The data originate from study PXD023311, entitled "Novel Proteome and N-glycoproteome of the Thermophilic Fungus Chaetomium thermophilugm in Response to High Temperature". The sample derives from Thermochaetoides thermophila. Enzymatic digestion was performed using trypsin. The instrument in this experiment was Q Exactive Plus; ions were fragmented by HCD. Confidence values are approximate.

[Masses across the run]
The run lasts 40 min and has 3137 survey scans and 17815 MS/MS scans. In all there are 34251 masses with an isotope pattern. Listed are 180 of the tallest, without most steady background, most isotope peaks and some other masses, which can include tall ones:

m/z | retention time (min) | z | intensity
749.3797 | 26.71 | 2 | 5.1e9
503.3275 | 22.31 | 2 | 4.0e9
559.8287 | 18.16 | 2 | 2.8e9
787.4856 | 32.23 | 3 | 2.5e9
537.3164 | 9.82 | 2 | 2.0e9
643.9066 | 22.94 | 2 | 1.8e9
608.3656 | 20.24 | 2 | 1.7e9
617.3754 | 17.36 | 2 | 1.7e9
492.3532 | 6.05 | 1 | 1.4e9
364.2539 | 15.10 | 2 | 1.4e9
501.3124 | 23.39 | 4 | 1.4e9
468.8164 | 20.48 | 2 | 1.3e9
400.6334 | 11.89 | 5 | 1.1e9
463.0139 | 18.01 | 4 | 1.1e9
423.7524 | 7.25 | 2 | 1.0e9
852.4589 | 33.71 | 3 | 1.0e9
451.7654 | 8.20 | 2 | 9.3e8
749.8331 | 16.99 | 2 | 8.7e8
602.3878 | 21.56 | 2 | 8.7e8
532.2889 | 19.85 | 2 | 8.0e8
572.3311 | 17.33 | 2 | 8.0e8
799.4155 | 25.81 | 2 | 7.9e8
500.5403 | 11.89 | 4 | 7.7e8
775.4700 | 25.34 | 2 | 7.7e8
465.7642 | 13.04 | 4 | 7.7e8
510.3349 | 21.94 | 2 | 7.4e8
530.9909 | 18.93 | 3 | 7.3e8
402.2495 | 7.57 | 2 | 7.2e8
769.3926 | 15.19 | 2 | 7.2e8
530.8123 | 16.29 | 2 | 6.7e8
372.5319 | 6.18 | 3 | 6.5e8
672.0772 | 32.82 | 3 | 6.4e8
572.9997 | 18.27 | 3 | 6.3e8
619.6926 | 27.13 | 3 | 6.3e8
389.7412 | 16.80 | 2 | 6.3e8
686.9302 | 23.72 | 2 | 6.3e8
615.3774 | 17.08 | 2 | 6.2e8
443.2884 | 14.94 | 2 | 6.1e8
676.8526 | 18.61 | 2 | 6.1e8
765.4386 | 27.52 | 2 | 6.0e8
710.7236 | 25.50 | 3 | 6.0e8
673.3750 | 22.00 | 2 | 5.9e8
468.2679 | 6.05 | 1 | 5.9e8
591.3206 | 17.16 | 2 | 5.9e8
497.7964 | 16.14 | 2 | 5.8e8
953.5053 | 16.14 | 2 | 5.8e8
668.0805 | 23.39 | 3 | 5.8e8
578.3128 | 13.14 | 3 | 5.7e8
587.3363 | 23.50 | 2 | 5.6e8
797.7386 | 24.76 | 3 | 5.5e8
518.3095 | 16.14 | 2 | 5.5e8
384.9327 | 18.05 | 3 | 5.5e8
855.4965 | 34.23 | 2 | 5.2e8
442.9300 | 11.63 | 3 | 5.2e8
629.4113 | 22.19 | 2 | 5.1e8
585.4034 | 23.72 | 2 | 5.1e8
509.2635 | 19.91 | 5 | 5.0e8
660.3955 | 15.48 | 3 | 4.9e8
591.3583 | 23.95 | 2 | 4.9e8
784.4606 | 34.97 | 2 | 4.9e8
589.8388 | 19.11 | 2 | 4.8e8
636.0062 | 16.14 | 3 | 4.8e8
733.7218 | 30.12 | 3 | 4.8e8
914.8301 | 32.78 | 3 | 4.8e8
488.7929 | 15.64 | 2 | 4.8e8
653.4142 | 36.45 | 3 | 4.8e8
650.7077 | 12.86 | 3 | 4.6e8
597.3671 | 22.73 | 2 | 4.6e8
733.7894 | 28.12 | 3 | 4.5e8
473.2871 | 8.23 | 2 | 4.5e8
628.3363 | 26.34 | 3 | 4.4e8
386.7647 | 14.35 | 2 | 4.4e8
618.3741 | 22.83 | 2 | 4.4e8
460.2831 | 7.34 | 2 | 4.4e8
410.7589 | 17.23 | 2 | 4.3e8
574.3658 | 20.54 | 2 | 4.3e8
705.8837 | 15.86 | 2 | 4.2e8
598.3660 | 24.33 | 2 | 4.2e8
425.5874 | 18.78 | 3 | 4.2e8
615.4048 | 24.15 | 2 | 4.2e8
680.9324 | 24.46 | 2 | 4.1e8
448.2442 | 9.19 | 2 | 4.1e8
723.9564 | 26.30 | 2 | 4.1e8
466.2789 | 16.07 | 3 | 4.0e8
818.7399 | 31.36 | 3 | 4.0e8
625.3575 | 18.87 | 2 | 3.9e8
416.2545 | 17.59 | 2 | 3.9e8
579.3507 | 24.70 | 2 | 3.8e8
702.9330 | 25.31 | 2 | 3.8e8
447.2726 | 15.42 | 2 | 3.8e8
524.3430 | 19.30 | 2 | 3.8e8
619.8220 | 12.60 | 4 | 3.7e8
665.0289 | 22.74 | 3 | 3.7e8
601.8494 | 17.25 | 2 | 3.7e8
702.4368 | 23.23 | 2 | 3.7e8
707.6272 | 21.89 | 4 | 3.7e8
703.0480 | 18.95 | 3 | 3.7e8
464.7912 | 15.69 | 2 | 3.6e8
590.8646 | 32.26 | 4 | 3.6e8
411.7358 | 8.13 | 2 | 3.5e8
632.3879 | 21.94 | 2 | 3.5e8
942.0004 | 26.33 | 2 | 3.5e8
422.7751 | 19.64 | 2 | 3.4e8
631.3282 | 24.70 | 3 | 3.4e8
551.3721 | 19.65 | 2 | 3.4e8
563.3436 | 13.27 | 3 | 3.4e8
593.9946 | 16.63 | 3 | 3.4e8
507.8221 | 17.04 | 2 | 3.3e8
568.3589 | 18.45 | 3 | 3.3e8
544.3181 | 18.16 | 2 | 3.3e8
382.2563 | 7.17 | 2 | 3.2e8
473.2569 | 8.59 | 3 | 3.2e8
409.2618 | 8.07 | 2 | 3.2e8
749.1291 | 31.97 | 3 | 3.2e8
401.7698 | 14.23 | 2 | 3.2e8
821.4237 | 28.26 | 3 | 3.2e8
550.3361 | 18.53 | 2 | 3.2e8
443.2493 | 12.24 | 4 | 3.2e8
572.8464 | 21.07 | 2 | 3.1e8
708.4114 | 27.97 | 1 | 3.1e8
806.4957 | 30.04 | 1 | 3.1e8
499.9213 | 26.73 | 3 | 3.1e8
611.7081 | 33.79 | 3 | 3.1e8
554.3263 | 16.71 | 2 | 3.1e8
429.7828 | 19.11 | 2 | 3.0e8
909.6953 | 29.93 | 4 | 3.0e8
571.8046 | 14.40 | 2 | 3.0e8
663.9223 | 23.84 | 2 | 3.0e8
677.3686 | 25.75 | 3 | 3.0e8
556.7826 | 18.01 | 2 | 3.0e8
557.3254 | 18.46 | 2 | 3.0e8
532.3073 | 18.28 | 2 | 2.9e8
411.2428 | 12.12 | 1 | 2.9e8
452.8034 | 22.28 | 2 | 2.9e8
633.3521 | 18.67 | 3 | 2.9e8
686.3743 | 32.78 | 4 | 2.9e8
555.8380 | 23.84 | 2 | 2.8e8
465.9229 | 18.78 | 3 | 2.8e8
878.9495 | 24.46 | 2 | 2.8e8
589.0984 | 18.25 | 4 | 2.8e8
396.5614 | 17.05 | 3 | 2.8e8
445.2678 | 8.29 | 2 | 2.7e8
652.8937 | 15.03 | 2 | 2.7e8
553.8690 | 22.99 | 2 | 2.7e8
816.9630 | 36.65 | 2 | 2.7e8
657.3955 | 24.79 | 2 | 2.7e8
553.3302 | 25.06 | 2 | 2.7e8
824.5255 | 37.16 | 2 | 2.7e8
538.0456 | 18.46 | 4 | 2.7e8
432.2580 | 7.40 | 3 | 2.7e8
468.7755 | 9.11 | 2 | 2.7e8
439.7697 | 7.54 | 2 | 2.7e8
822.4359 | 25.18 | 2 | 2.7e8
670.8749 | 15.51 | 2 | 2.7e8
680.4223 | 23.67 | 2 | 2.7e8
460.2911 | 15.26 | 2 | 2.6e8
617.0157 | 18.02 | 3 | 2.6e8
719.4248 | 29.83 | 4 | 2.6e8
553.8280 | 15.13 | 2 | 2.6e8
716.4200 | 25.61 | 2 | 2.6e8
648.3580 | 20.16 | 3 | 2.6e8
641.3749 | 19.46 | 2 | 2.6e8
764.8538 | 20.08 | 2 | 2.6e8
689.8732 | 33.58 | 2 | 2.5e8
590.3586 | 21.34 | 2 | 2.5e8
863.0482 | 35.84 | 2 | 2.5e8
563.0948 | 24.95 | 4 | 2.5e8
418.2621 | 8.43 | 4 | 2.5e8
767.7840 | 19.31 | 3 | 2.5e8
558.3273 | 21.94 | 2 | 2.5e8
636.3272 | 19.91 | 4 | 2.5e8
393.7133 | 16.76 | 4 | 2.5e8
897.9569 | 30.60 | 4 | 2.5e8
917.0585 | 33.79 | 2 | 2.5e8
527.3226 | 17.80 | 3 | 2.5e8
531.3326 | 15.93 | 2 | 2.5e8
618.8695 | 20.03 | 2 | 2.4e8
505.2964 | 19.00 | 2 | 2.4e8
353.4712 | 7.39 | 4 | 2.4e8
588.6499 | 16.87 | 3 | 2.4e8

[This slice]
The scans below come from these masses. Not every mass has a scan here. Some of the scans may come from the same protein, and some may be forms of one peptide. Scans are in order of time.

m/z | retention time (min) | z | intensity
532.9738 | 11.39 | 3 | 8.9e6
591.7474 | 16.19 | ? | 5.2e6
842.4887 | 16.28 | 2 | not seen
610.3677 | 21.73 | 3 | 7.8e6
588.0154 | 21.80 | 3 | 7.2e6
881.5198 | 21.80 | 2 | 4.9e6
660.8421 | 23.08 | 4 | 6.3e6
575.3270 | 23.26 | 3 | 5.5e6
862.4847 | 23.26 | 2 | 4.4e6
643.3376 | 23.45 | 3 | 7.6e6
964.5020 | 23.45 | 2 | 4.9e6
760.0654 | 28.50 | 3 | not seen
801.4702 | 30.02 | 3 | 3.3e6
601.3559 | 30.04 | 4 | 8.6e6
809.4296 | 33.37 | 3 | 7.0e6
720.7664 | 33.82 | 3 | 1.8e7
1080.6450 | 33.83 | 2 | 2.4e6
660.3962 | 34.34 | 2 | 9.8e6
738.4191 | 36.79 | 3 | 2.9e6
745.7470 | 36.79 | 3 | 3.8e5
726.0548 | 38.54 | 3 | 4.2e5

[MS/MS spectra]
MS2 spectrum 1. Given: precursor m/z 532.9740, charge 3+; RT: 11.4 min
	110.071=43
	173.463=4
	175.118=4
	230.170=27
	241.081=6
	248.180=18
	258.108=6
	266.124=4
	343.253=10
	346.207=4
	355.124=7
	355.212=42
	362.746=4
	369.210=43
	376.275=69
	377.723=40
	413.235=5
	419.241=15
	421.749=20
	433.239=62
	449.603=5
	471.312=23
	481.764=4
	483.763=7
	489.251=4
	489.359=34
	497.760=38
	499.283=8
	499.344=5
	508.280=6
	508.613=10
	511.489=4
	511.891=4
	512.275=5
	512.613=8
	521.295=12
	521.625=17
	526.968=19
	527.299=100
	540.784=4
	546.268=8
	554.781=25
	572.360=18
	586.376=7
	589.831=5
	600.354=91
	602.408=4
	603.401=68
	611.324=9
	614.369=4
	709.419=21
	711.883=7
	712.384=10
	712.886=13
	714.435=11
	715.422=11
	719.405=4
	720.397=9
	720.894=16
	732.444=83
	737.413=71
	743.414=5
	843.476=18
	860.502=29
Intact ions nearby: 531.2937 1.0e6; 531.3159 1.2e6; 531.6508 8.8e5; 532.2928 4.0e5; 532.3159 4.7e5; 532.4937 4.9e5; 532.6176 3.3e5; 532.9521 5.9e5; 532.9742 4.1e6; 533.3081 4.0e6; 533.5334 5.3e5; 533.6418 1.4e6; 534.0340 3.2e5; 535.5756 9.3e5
Peak assignments: y1 at 376.275, y2 at 489.359, y3 at 603.401, y4 at 732.444, y5 at 860.502, y6^2+ at 499.283, b1 at 343.253, b2 at 471.312, b3 at 600.354, b4 at 737.413, b4^2+ at 369.210, b5^2+ at 433.239, b6^2+ at 497.760, b7^2+ at 554.781, b8^2+ at 611.324, y3-17 at 586.376, y4-18 at 714.435, y4-17 at 715.422, y5-17 at 843.476, y5-18^2+ at 421.749, b4-18 at 719.405, b6-17^2+ at 489.251, b7-17^2+ at 546.268, a3 at 572.360, a4 at 709.419, parent-18^3+ at 526.968, parent-17^3+ at 527.299, QE internal at 258.108, HQ internal at 266.124, imm(H) at 110.071, tag ion at 230.170
Sequence: [+229.1629]-IQEHQENLK[+229.1629] (prob. 99%)

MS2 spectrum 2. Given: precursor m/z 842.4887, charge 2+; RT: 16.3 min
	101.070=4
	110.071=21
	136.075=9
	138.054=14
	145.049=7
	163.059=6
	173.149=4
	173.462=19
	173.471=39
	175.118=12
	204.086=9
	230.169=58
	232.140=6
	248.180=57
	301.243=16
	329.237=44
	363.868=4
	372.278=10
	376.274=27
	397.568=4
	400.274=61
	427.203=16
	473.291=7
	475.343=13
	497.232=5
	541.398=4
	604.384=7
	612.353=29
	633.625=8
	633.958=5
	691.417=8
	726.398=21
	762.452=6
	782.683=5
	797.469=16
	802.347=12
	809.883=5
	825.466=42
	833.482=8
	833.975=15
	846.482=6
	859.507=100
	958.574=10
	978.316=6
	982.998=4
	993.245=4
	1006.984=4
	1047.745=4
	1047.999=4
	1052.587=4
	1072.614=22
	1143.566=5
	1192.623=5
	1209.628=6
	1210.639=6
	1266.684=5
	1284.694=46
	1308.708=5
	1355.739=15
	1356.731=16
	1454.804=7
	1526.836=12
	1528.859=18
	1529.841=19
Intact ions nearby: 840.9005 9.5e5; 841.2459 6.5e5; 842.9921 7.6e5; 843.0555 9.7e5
Peak assignments: y1 at 376.274, y2 at 475.343, y3 at 604.384, y4 at 691.417, y5 at 762.452, y6 at 859.507, y7 at 958.574, y8 at 1072.614, y10 at 1284.694, y11 at 1355.739, b1 at 329.237, b2 at 400.274, b4 at 612.353, b5 at 726.398, b6 at 825.466, b10 at 1209.628, b11 at 1308.708, y10-18 at 1266.684, a1 at 301.243, a2 at 372.278, a6 at 797.469, parent-18^2+ at 833.482, parent-17^2+ at 833.975, tag ion at 230.169, b10 M+1 at 1210.639, y11 M+1 at 1356.731
Sequence: [+229.1629]-VAPDNVPASEVK[+229.1629] (prob. 99%)

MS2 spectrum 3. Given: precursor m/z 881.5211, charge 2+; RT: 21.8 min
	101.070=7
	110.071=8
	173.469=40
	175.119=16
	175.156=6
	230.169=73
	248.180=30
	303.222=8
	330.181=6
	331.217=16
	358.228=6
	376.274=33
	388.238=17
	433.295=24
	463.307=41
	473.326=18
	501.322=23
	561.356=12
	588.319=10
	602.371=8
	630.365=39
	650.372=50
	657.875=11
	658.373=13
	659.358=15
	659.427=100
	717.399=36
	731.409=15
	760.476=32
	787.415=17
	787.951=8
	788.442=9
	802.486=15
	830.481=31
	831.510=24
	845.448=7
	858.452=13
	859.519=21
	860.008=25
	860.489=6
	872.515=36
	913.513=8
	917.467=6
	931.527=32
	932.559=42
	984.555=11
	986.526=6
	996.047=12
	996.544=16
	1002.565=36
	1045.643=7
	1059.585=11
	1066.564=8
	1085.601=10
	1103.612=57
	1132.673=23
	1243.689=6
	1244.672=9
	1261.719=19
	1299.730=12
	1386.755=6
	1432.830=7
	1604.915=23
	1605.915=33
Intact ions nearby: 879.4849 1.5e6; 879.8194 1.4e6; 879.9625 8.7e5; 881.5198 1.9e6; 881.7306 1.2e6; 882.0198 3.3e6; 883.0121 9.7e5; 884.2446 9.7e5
Peak assignments: y1 at 376.274, y2 at 463.307, y4 at 659.427, y5 at 760.476, y6 at 831.510, y7 at 932.559, y8 at 1045.643, y9 at 1132.673, y10 at 1261.719, b1 at 331.217, b2 at 388.238, b3 at 501.322, b4 at 630.365, b5 at 717.399, b6 at 830.481, b7 at 931.527, b8 at 1002.565, b9 at 1103.612, b11 at 1299.730, b12 at 1386.755, b7-18 at 913.513, b8-18 at 984.555, b9-18 at 1085.601, a1 at 303.222, a3 at 473.326, a4 at 602.371, a6 at 802.486, parent-18^2+ at 872.515, tag ion at 230.169
Sequence: [+229.1629]-TGIESLTATPVSK[+229.1629] (prob. 99%)

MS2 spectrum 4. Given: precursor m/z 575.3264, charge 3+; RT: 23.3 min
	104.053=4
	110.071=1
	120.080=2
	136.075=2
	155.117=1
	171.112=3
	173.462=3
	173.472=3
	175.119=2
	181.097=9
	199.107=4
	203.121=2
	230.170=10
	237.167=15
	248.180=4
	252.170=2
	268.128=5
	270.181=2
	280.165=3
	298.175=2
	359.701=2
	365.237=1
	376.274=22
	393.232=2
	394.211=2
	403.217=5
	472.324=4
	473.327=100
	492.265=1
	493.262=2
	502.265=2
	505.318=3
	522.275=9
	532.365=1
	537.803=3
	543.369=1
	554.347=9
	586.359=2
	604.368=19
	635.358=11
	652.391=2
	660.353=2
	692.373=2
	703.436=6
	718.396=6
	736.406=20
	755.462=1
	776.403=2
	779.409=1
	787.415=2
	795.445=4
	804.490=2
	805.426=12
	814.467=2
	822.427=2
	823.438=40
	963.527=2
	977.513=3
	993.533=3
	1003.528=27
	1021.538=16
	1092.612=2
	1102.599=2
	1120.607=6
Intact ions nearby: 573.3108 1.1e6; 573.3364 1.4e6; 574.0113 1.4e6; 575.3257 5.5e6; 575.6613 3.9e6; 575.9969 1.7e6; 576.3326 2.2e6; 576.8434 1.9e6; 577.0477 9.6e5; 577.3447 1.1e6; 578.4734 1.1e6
Peak assignments: y1 at 376.274, y2 at 473.327, y2^2+ at 237.167, y3 at 604.368, y4 at 703.436, y5 at 804.490, b1 at 393.232, b2 at 522.275, b3 at 635.358, b4 at 736.406, b5 at 823.438, b7 at 1021.538, b8 at 1120.607, y3-18 at 586.359, b4-18 at 718.396, b5-18 at 805.426, b7-18 at 1003.528, b8-18 at 1102.599, a1 at 365.237, a5 at 795.445, a8 at 1092.612, PT-28 internal at 171.112, PT-18 internal at 181.097, PT internal at 199.107, PTV-18 internal at 280.165, PTV internal at 298.175, imm(M) at 104.053, imm(Y) at 136.075, tag ion at 230.170
Sequence: [+229.1629]-YELTSPTVMPK[+229.1629] (prob. 99%)

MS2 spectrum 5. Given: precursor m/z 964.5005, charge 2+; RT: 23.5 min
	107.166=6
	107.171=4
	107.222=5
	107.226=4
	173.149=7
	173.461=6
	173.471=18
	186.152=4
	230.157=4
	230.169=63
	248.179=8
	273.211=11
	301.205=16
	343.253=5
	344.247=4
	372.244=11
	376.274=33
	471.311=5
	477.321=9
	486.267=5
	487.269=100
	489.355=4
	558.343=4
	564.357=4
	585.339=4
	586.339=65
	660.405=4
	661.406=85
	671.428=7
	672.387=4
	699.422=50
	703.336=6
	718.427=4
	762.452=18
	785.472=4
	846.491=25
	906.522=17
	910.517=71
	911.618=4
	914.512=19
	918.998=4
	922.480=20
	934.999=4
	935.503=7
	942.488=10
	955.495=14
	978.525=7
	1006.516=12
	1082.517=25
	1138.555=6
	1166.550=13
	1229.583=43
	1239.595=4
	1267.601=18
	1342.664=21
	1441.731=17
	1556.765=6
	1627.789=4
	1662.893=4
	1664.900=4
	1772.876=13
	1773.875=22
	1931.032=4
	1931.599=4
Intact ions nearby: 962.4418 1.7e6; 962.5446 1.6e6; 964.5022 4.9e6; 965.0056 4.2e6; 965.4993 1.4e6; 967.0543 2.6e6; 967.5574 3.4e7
Peak assignments: y1 at 376.274, y2 at 477.321, y3 at 564.357, y4 at 661.406, y5 at 762.452, y6 at 922.480, y7 at 1082.517, y8 at 1229.583, y9 at 1342.664, y10 at 1441.731, y11 at 1556.765, y12 at 1627.789, b1 at 301.205, b2 at 372.244, b3 at 487.269, b4 at 586.339, b5 at 699.422, b6 at 846.491, b7 at 1006.516, b8 at 1166.550, b9 at 1267.601, a1 at 273.211, a2 at 344.247, a4 at 558.343, a5 at 671.428, a7 at 978.525, a8 at 1138.555, a9 at 1239.595, parent-18^2+ at 955.495, tag ion at 230.169
Sequence: [+229.1629]-AADVIFC[+57.0215]C[+57.0215]TPSTK[+229.1629] (prob. 99%)

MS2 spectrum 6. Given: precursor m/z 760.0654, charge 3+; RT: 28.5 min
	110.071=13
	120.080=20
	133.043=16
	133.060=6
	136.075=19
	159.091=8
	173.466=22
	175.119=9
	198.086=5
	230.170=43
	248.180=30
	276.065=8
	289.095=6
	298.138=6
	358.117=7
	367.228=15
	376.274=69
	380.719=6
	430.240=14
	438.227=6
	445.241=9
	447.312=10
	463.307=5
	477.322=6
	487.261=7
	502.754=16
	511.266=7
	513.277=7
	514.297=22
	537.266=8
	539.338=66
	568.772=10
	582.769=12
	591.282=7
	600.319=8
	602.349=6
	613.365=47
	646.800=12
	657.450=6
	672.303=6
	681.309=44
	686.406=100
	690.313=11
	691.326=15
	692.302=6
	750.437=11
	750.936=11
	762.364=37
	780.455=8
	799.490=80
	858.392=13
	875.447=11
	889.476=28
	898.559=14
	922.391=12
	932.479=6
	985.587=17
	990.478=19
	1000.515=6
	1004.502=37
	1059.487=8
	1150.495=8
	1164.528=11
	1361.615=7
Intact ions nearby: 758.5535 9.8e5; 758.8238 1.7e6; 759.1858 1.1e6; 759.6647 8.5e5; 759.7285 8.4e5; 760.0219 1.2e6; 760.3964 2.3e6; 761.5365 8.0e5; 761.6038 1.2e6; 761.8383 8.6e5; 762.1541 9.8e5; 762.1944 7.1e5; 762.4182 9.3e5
Peak assignments: y1 at 376.274, y2 at 539.338, y3 at 686.406, y4 at 799.490, y5 at 898.559, y6 at 985.587, b1 at 367.228, b2 at 514.297, b3 at 613.365, b4^2+ at 380.719, b5 at 889.476, b5^2+ at 445.241, b6 at 1004.502, b6^2+ at 502.754, b7 at 1164.528, b7^2+ at 582.769, b8^2+ at 646.800, b9^2+ at 690.313, b9-18 at 1361.615, b9-18^2+ at 681.309, DC[+57.0215] internal at 276.065, C[+57.0215]Q internal at 289.095, imm(H) at 110.071, imm(F) at 120.080, imm(C(cam)) at 133.043, imm(Y) at 136.075, tag ion at 230.170
Sequence: [+229.1629]-HFVFEDC[+57.0215]QSVIFYK[+229.1629] picked at isotope +1 (prob. 99%)

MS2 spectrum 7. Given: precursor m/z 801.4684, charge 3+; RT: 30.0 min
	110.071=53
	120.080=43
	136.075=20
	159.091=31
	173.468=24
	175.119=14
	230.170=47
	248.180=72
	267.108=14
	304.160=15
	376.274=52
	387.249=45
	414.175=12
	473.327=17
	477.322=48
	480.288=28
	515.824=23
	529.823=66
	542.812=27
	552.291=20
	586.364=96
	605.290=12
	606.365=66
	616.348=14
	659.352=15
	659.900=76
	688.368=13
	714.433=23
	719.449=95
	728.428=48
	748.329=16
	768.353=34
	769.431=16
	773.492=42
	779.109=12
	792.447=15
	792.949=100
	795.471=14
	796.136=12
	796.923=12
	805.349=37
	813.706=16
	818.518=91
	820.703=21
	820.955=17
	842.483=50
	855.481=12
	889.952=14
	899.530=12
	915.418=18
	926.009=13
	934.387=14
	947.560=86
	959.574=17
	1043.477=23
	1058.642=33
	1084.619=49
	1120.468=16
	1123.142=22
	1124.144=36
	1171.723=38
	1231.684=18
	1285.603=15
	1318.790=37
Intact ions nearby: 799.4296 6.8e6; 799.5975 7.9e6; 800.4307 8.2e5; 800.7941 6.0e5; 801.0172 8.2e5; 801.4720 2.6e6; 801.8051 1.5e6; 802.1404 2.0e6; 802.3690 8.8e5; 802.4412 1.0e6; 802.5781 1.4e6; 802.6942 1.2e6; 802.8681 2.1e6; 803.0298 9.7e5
Peak assignments: y1 at 376.274, y2 at 477.322, y3 at 606.365, y4 at 719.449, y5 at 818.518, y6 at 947.560, y7 at 1084.619, y7^2+ at 542.812, y8 at 1231.684, y8^2+ at 616.348, b3 at 773.492, b3^2+ at 387.249, b4 at 959.574, b4^2+ at 480.288, b5 at 1058.642, b5^2+ at 529.823, b6 at 1171.723, b6^2+ at 586.364, b7 at 1318.790, b7^2+ at 659.900, b8^2+ at 728.428, b9^2+ at 792.949, b10^2+ at 842.483, parent-18^3+ at 795.471, HE internal at 267.108, FHE internal at 414.175, imm(H) at 110.071, imm(F) at 120.080, imm(W) at 159.091, tag ion at 230.170
Sequence: [+229.1629]-K[+229.1629]ADWVIFHEVLETK[+229.1629] (prob. 99%)

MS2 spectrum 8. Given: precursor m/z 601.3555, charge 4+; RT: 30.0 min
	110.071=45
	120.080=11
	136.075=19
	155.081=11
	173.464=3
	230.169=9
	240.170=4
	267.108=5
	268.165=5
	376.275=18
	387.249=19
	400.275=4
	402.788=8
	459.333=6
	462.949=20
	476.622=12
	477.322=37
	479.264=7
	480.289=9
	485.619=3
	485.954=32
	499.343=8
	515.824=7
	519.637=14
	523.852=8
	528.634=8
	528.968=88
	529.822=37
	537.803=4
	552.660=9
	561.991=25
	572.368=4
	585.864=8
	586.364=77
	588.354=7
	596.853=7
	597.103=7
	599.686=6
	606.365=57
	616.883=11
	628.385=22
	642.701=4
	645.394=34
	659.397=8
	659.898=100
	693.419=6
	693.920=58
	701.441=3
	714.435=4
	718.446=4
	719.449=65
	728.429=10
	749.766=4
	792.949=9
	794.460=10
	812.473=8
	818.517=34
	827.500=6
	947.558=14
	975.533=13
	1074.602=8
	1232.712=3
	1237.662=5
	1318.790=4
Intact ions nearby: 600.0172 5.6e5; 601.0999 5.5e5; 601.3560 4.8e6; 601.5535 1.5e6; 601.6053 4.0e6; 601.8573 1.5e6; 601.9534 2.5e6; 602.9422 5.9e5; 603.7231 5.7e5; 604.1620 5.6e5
The same neutral mass as scan 7, in a different charge state and at about the same time. Shared peaks include scan 7's b8^2+, b9^2+, y1, y2, y3, y4, y5 and y6.
Peak assignments: y1 at 376.275, y2 at 477.322, y3 at 606.365, y4 at 719.449, y5 at 818.517, y6 at 947.558, b3^2+ at 387.249, b4^2+ at 480.289, b5^2+ at 529.822, b6^2+ at 586.364, b7 at 1318.790, b7^2+ at 659.898, b8^2+ at 728.429, b8^3+ at 485.954, b9^2+ at 792.949, b9^3+ at 528.968, b10^3+ at 561.991, b11^3+ at 599.686, b12^3+ at 642.701, y3-18 at 588.354, y4-18 at 701.441, parent-18^4+ at 596.853, parent-17^4+ at 597.103, HE internal at 267.108, imm(H) at 110.071, imm(F) at 120.080, tag ion at 230.169
Sequence: [+229.1629]-K[+229.1629]ADWVIFHEVLETK[+229.1629] (prob. 99%)
Probably co-isolated: [+229.1629]-GLVEPSYVYLPGIPGGEEIAK[+229.1629]K[+229.1629]/5 at m/z 601.55, with b2 at 400.275, b3 at 499.343, b4 at 628.385, b6 at 812.473, b7 at 975.533, b8 at 1074.602, b9 at 1237.662

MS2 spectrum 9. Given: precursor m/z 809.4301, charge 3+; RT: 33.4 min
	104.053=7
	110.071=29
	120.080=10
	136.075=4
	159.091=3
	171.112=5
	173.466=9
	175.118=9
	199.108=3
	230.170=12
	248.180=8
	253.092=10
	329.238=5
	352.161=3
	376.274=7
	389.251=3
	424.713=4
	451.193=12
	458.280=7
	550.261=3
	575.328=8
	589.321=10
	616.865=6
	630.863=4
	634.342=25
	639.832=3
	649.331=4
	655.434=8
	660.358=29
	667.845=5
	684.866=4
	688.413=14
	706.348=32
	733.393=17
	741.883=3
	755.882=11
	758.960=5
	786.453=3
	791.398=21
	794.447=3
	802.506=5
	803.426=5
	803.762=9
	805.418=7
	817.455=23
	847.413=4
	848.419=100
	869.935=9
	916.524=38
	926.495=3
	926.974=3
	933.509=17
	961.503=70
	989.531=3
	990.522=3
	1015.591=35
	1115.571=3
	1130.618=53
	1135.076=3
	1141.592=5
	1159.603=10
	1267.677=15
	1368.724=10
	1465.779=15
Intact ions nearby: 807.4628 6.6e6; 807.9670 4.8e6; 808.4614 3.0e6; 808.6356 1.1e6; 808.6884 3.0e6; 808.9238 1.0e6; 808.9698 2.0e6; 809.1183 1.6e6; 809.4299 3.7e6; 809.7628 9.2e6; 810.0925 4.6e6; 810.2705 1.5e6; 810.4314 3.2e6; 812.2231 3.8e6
Peak assignments: y1 at 175.118, y3 at 389.251, y4 at 575.328, y5 at 688.413, y6 at 817.455, y7 at 916.524, y8 at 1015.591, y9 at 1130.618, y10 at 1267.677, y10^2+ at 634.342, y11 at 1368.724, y11^2+ at 684.866, y12 at 1465.779, y12^2+ at 733.393, b1 at 329.238, b2 at 458.280, b3 at 589.321, b4 at 660.358, b5 at 791.398, b6 at 848.419, b7 at 961.503, b9 at 1159.603, b11^2+ at 706.348, b12^2+ at 755.882, b13^2+ at 805.418, b14^2+ at 869.935, b9-18 at 1141.592, b10-18^2+ at 639.832, a7 at 933.509, parent-18^3+ at 803.426, GL internal at 171.112, PT internal at 199.108, HD internal at 253.092, HDV internal at 352.161, PTHD internal at 451.193, PTHDV internal at 550.261, PTHDVV internal at 649.331, imm(M) at 104.053, imm(H) at 110.071, imm(W) at 159.091, tag ion at 230.170, parent-18^3+ M+1 at 803.762
Sequence: [+229.1629]-VEMAMGLPTHDVVELWTIR (prob. 99%)

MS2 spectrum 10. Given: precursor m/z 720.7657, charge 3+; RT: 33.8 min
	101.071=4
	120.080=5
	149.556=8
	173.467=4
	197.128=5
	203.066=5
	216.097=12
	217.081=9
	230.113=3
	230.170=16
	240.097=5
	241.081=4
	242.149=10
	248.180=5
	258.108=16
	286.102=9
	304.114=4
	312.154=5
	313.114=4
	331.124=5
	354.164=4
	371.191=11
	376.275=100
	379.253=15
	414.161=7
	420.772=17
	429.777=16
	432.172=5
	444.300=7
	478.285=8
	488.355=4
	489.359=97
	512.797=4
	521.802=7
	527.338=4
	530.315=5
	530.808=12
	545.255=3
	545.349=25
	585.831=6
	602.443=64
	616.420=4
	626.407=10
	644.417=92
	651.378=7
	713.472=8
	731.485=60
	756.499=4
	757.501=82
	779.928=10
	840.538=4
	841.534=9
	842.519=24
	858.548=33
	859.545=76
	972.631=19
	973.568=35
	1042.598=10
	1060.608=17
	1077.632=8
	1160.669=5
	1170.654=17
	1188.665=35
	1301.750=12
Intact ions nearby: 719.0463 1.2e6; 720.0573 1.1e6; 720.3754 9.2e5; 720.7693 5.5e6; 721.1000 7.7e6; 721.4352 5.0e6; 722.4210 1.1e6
Peak assignments: y1 at 376.275, y2 at 489.359, y3 at 602.443, y4 at 731.485, y5 at 859.545, y6 at 972.631, b2 at 444.300, b3 at 545.349, b4 at 644.417, b5 at 757.501, b6 at 858.548, b7 at 973.568, b8 at 1060.608, b9 at 1188.665, b10 at 1301.750, y4-18 at 713.472, y5-18 at 841.534, y5-17 at 842.519, b3-18 at 527.338, b4-18 at 626.407, b6-18 at 840.538, b8-18 at 1042.598, b9-18 at 1170.654, a4 at 616.420, a9 at 1160.669, DS internal at 203.066, SQ internal at 216.097, TD internal at 217.081, QE-28 internal at 230.113, QE-18 internal at 240.097, QI internal at 242.149, QE internal at 258.108, TDS-18 internal at 286.102, TDS internal at 304.114, DSQ-18 internal at 313.114, DSQ internal at 331.124, IQE internal at 371.191, TDSQ internal at 432.172, imm(Q) at 101.071, tag ion at 230.170
Sequence: [+229.1629]-TLTVLTDSQIQELLK[+229.1629] (prob. 99%)

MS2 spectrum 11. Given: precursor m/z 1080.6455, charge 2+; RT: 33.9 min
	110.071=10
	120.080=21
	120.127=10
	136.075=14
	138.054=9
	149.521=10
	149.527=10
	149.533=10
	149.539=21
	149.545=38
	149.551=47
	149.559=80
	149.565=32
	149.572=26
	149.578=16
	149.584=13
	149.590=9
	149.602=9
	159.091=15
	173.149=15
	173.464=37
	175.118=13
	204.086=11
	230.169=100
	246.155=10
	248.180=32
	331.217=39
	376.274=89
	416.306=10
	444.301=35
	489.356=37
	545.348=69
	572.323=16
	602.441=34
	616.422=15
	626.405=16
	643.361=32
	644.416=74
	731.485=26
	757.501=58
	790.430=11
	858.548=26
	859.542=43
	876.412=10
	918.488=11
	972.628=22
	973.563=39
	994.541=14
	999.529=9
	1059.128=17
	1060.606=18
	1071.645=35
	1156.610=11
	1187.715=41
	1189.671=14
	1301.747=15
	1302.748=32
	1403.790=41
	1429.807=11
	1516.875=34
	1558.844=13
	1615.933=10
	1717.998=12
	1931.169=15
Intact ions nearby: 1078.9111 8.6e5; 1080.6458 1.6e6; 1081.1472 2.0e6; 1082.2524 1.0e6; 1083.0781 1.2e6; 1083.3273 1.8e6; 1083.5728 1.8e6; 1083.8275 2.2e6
The same neutral mass as scan 10, at another charge and at about the same time. Shared peaks include that scan's b8, b10, y1, y2, y3, y4, y5 and y6.
Peak assignments: y1 at 376.274, y2 at 489.356, y3 at 602.441, y4 at 731.485, y5 at 859.542, y6 at 972.628, y8 at 1187.715, y9 at 1302.748, y10 at 1403.790, y11 at 1516.875, y12 at 1615.933, b1 at 331.217, b2 at 444.301, b3 at 545.348, b4 at 644.416, b5 at 757.501, b6 at 858.548, b8 at 1060.606, b10 at 1301.747, b11 at 1429.807, b12 at 1558.844, y9-17^2+ at 643.361, b4-18 at 626.405, a2 at 416.306, a4 at 616.422, parent-18^2+ at 1071.645, tag ion at 230.169
Sequence: [+229.1629]-TLTVLTDSQIQELLK[+229.1629] (prob. 99%)

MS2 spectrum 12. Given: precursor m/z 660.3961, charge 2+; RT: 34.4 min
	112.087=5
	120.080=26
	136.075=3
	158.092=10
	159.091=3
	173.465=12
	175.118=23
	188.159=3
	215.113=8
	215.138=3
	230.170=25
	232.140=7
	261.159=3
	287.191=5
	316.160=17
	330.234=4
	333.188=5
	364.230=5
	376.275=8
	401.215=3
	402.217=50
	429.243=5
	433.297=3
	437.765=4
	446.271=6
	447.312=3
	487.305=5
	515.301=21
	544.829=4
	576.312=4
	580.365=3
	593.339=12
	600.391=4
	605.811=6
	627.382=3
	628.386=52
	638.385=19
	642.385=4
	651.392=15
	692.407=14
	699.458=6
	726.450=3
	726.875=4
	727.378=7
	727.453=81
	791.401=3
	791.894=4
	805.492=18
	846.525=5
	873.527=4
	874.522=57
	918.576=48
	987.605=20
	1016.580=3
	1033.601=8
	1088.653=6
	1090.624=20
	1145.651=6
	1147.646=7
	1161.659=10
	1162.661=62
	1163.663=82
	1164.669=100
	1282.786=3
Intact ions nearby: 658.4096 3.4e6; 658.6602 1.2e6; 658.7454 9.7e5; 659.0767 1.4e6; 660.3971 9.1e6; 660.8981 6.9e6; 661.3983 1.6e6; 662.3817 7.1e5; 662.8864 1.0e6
Peak assignments: y1 at 175.118, y2 at 232.140, y3 at 333.188, y4 at 446.271, y5 at 593.339, y6 at 692.407, y7 at 805.492, y8 at 918.576, y9 at 1033.601, b1 at 287.191, b2 at 402.217, b3 at 515.301, b4 at 628.386, b5 at 727.453, b6 at 874.522, b7 at 987.605, b8 at 1088.653, y1-17 at 158.092, y2-17 at 215.113, y3-17 at 316.160, y4-17 at 429.243, y5-17 at 576.312, y9-17 at 1016.580, a3 at 487.305, a4 at 600.391, a5 at 699.458, a6 at 846.525, parent-18^2+ at 651.392, LT internal at 215.138, FL internal at 261.159, imm(R-17) at 112.087, imm(F) at 120.080, tag ion at 230.170
Sequence: [+229.1629]-GDILVFLTGR (prob. 99%)

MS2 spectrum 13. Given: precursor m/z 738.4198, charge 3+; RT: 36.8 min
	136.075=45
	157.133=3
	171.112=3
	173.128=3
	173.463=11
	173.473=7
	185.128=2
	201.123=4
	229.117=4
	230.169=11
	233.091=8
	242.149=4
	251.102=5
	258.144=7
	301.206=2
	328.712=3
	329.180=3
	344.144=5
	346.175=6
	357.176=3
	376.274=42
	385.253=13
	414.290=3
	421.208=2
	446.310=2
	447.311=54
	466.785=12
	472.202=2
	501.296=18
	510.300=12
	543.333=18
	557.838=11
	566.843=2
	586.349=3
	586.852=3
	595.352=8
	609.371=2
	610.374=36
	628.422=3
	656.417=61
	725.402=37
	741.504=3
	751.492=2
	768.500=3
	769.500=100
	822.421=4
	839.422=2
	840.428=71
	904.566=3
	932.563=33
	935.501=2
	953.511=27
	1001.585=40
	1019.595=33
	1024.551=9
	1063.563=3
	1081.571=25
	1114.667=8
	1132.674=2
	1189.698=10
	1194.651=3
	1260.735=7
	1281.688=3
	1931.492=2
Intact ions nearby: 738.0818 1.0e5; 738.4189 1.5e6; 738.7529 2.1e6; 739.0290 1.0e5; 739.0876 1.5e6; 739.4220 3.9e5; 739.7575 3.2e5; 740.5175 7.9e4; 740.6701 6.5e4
Peak assignments: y1 at 376.274, y2 at 447.311, y3 at 610.374, y4 at 725.402, y5 at 840.428, y6 at 953.511, y7 at 1024.551, y8 at 1081.571, y9 at 1194.651, y10 at 1281.688, b1 at 301.206, b2 at 414.290, b3 at 543.333, b4 at 656.417, b5 at 769.500, b6 at 932.563, b7 at 1019.595, b8 at 1132.674, b9 at 1189.698, b10 at 1260.735, y5-18 at 822.421, y6-18 at 935.501, y8-18 at 1063.563, b5-18 at 751.492, b7-18 at 1001.585, b8-18 at 1114.667, a4 at 628.422, a5 at 741.504, a6 at 904.566, AL-28 internal at 157.133, LG internal at 171.112, SL-28 internal at 173.128, AL internal at 185.128, SL internal at 201.123, LD internal at 229.117, YS-18 internal at 233.091, LGA internal at 242.149, YS internal at 251.102, SLG internal at 258.144, SLGA internal at 329.180, LDD internal at 344.144, GALD internal at 357.176, YSLG internal at 421.208, imm(Y) at 136.075, tag ion at 230.169
Sequence: [+229.1629]-ALELLYSLGALDDYAK[+229.1629] (prob. 99%)

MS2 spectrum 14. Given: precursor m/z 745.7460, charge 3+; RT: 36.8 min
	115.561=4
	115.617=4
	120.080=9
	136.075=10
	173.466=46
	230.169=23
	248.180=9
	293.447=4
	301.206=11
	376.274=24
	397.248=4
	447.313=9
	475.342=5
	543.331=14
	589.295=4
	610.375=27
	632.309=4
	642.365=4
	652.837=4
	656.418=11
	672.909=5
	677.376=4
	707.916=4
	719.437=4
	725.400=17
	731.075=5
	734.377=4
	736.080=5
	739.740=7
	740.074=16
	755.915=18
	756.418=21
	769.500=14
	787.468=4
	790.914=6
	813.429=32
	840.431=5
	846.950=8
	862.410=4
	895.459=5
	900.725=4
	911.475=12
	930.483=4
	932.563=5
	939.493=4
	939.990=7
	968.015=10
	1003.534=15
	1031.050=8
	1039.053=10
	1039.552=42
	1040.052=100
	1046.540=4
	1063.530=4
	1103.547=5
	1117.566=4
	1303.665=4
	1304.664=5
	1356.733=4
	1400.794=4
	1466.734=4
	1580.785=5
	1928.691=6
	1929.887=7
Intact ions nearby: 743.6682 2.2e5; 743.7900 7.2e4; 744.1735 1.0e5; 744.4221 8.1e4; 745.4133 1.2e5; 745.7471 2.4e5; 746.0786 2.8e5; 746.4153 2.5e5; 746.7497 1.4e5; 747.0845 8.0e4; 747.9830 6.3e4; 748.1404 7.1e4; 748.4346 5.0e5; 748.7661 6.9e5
Relative to scan 13, the neutral mass is about 21.98 Da heavier. The peaks in common include scan 13's b3, b4, b5, b6, y1, y2, y3 and y4. Moved by the same mass: that scan's y5 to 862.410, y7 to 1046.540, y8 to 1103.547, y10 to 1303.665.
Peak assignments: y1 at 376.274, y2 at 447.313, y3 at 610.375, y4 at 725.400, y5 at 862.410, y7 at 1046.540, y8 at 1103.547, y10 at 1303.665, y11 at 1466.734, y13^2+ at 846.950, y14^2+ at 911.475, y15^2+ at 968.015, b1 at 301.206, b3 at 543.331, b4 at 656.418, b5 at 769.500, b6 at 932.563, parent-18^3+ at 739.740, parent-17^3+ at 740.074, imm(Y) at 136.075, tag ion at 230.169, y10 M+1 at 1304.664
Sequence: [+229.1629]-ALELLYSLGALDDYAK[+229.1629], carrying a sodium ion in place of a proton (+21.982 Da) at an undetermined site (prob. 90%)

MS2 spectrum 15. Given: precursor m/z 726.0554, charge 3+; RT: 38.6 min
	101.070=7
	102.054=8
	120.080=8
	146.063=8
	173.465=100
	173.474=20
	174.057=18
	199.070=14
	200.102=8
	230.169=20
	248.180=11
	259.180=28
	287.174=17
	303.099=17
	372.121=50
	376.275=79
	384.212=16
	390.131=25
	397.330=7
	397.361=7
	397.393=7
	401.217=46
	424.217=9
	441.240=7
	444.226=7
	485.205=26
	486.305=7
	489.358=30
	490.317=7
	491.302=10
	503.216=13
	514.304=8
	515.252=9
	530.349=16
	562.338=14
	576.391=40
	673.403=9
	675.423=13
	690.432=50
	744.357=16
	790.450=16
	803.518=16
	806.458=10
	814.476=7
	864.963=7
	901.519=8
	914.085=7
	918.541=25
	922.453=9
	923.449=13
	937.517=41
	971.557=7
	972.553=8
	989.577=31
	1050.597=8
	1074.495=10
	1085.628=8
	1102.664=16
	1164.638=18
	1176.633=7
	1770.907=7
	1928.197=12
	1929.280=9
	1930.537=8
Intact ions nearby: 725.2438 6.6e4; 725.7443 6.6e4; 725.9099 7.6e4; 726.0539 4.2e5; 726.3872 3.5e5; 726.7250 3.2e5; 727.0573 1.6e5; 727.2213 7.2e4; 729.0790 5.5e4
Peak assignments: y1 at 376.275, y2 at 489.358, y3 at 576.391, y4 at 690.432, y5 at 803.518, y6 at 918.541, y7 at 989.577, y8 at 1102.664, b1 at 174.057, b2 at 303.099, b3 at 390.131, b4 at 503.216, b6 at 744.357, b9 at 1074.495, y4-17 at 673.403, y6-17 at 901.519, y7-17 at 972.553, y8-17 at 1085.628, b3-18 at 372.121, b4-18 at 485.205, a1 at 146.063, AQ internal at 200.102, LAQM internal at 444.226, imm(Q) at 101.070, imm(E) at 102.054, tag ion at 230.169
Sequence: [+42.0106]-MESIQLAQMLADLNSLK[+229.1629] (prob. 99%)

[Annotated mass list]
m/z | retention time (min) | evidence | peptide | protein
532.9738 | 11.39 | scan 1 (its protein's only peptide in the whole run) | [+229.1629]-IQEHQENLK[+229.1629] | Structural maintenance of chromosomes protein (G0SGH3) (rests on one peptide)
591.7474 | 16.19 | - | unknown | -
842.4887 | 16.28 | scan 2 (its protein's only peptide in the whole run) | [+229.1629]-VAPDNVPASEVK[+229.1629] | Tetratricopeptide repeat protein 1 (G0S4P3) (rests on one peptide)
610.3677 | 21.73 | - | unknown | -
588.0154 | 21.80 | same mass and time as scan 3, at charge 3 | [+229.1629]-TGIESLTATPVSK[+229.1629] | RNA helicase (G0RZD6)
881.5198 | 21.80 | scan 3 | [+229.1629]-TGIESLTATPVSK[+229.1629] | RNA helicase (G0RZD6)
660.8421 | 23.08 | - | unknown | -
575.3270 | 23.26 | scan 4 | [+229.1629]-YELTSPTVMPK[+229.1629] | Uncharacterized protein (G0S346)
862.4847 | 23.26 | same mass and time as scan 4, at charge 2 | [+229.1629]-YELTSPTVMPK[+229.1629] | Uncharacterized protein (G0S346)
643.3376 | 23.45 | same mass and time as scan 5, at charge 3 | [+229.1629]-AADVIFC[+57.0215]C[+57.0215]TPSTK[+229.1629] | Ornithine cyclodeaminase-like protein (G0SAJ7)
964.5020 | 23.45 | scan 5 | [+229.1629]-AADVIFC[+57.0215]C[+57.0215]TPSTK[+229.1629] | Ornithine cyclodeaminase-like protein (G0SAJ7)
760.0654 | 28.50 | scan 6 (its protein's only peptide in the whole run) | [+229.1629]-HFVFEDC[+57.0215]QSVIFYK[+229.1629] picked at isotope +1 | Uncharacterized protein (G0SD06) (rests on one peptide)
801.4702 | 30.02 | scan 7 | [+229.1629]-K[+229.1629]ADWVIFHEVLETK[+229.1629] | RNA helicase (G0RZD6)
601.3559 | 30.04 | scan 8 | [+229.1629]-K[+229.1629]ADWVIFHEVLETK[+229.1629] | RNA helicase (G0RZD6)
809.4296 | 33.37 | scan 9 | [+229.1629]-VEMAMGLPTHDVVELWTIR | Uncharacterized protein (G0S346)
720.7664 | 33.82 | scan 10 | [+229.1629]-TLTVLTDSQIQELLK[+229.1629] | Ornithine cyclodeaminase-like protein (G0SAJ7)
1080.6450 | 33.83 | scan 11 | [+229.1629]-TLTVLTDSQIQELLK[+229.1629] | Ornithine cyclodeaminase-like protein (G0SAJ7)
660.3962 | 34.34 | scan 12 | [+229.1629]-GDILVFLTGR | RNA helicase (G0RZD6)
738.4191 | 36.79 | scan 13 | [+229.1629]-ALELLYSLGALDDYAK[+229.1629] | RNA helicase (G0RZD6)
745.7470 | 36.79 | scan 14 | [+229.1629]-ALELLYSLGALDDYAK[+229.1629], carrying a sodium ion in place of a proton (+21.982 Da) at an undetermined site | RNA helicase (G0RZD6)
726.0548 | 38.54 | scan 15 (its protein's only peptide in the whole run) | [+42.0106]-MESIQLAQMLADLNSLK[+229.1629] | Uncharacterized protein (G0SCB9) (rests on one peptide)

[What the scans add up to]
- Scans 3, 7, 8, 12, 13 and 14: 4 peptides of RNA helicase (CTHT_0002590, G0RZD6, Chaetomium thermophilum). These scans cover residues 249-258, 344-356, 431-446 and 632-645 of its 672 residues.
- Scans 4 and 9: 2 peptides of Uncharacterized protein (CTHT_0019620, G0S346, Chaetomium thermophilum). These scans cover residues 16-26 and 130-148 of its 569 residues.
- Scans 5, 10 and 11: 2 peptides of Ornithine cyclodeaminase-like protein (CTHT_0042530, G0SAJ7, Chaetomium thermophilum). These scans cover residues 2-16 and 231-243 of its 385 residues.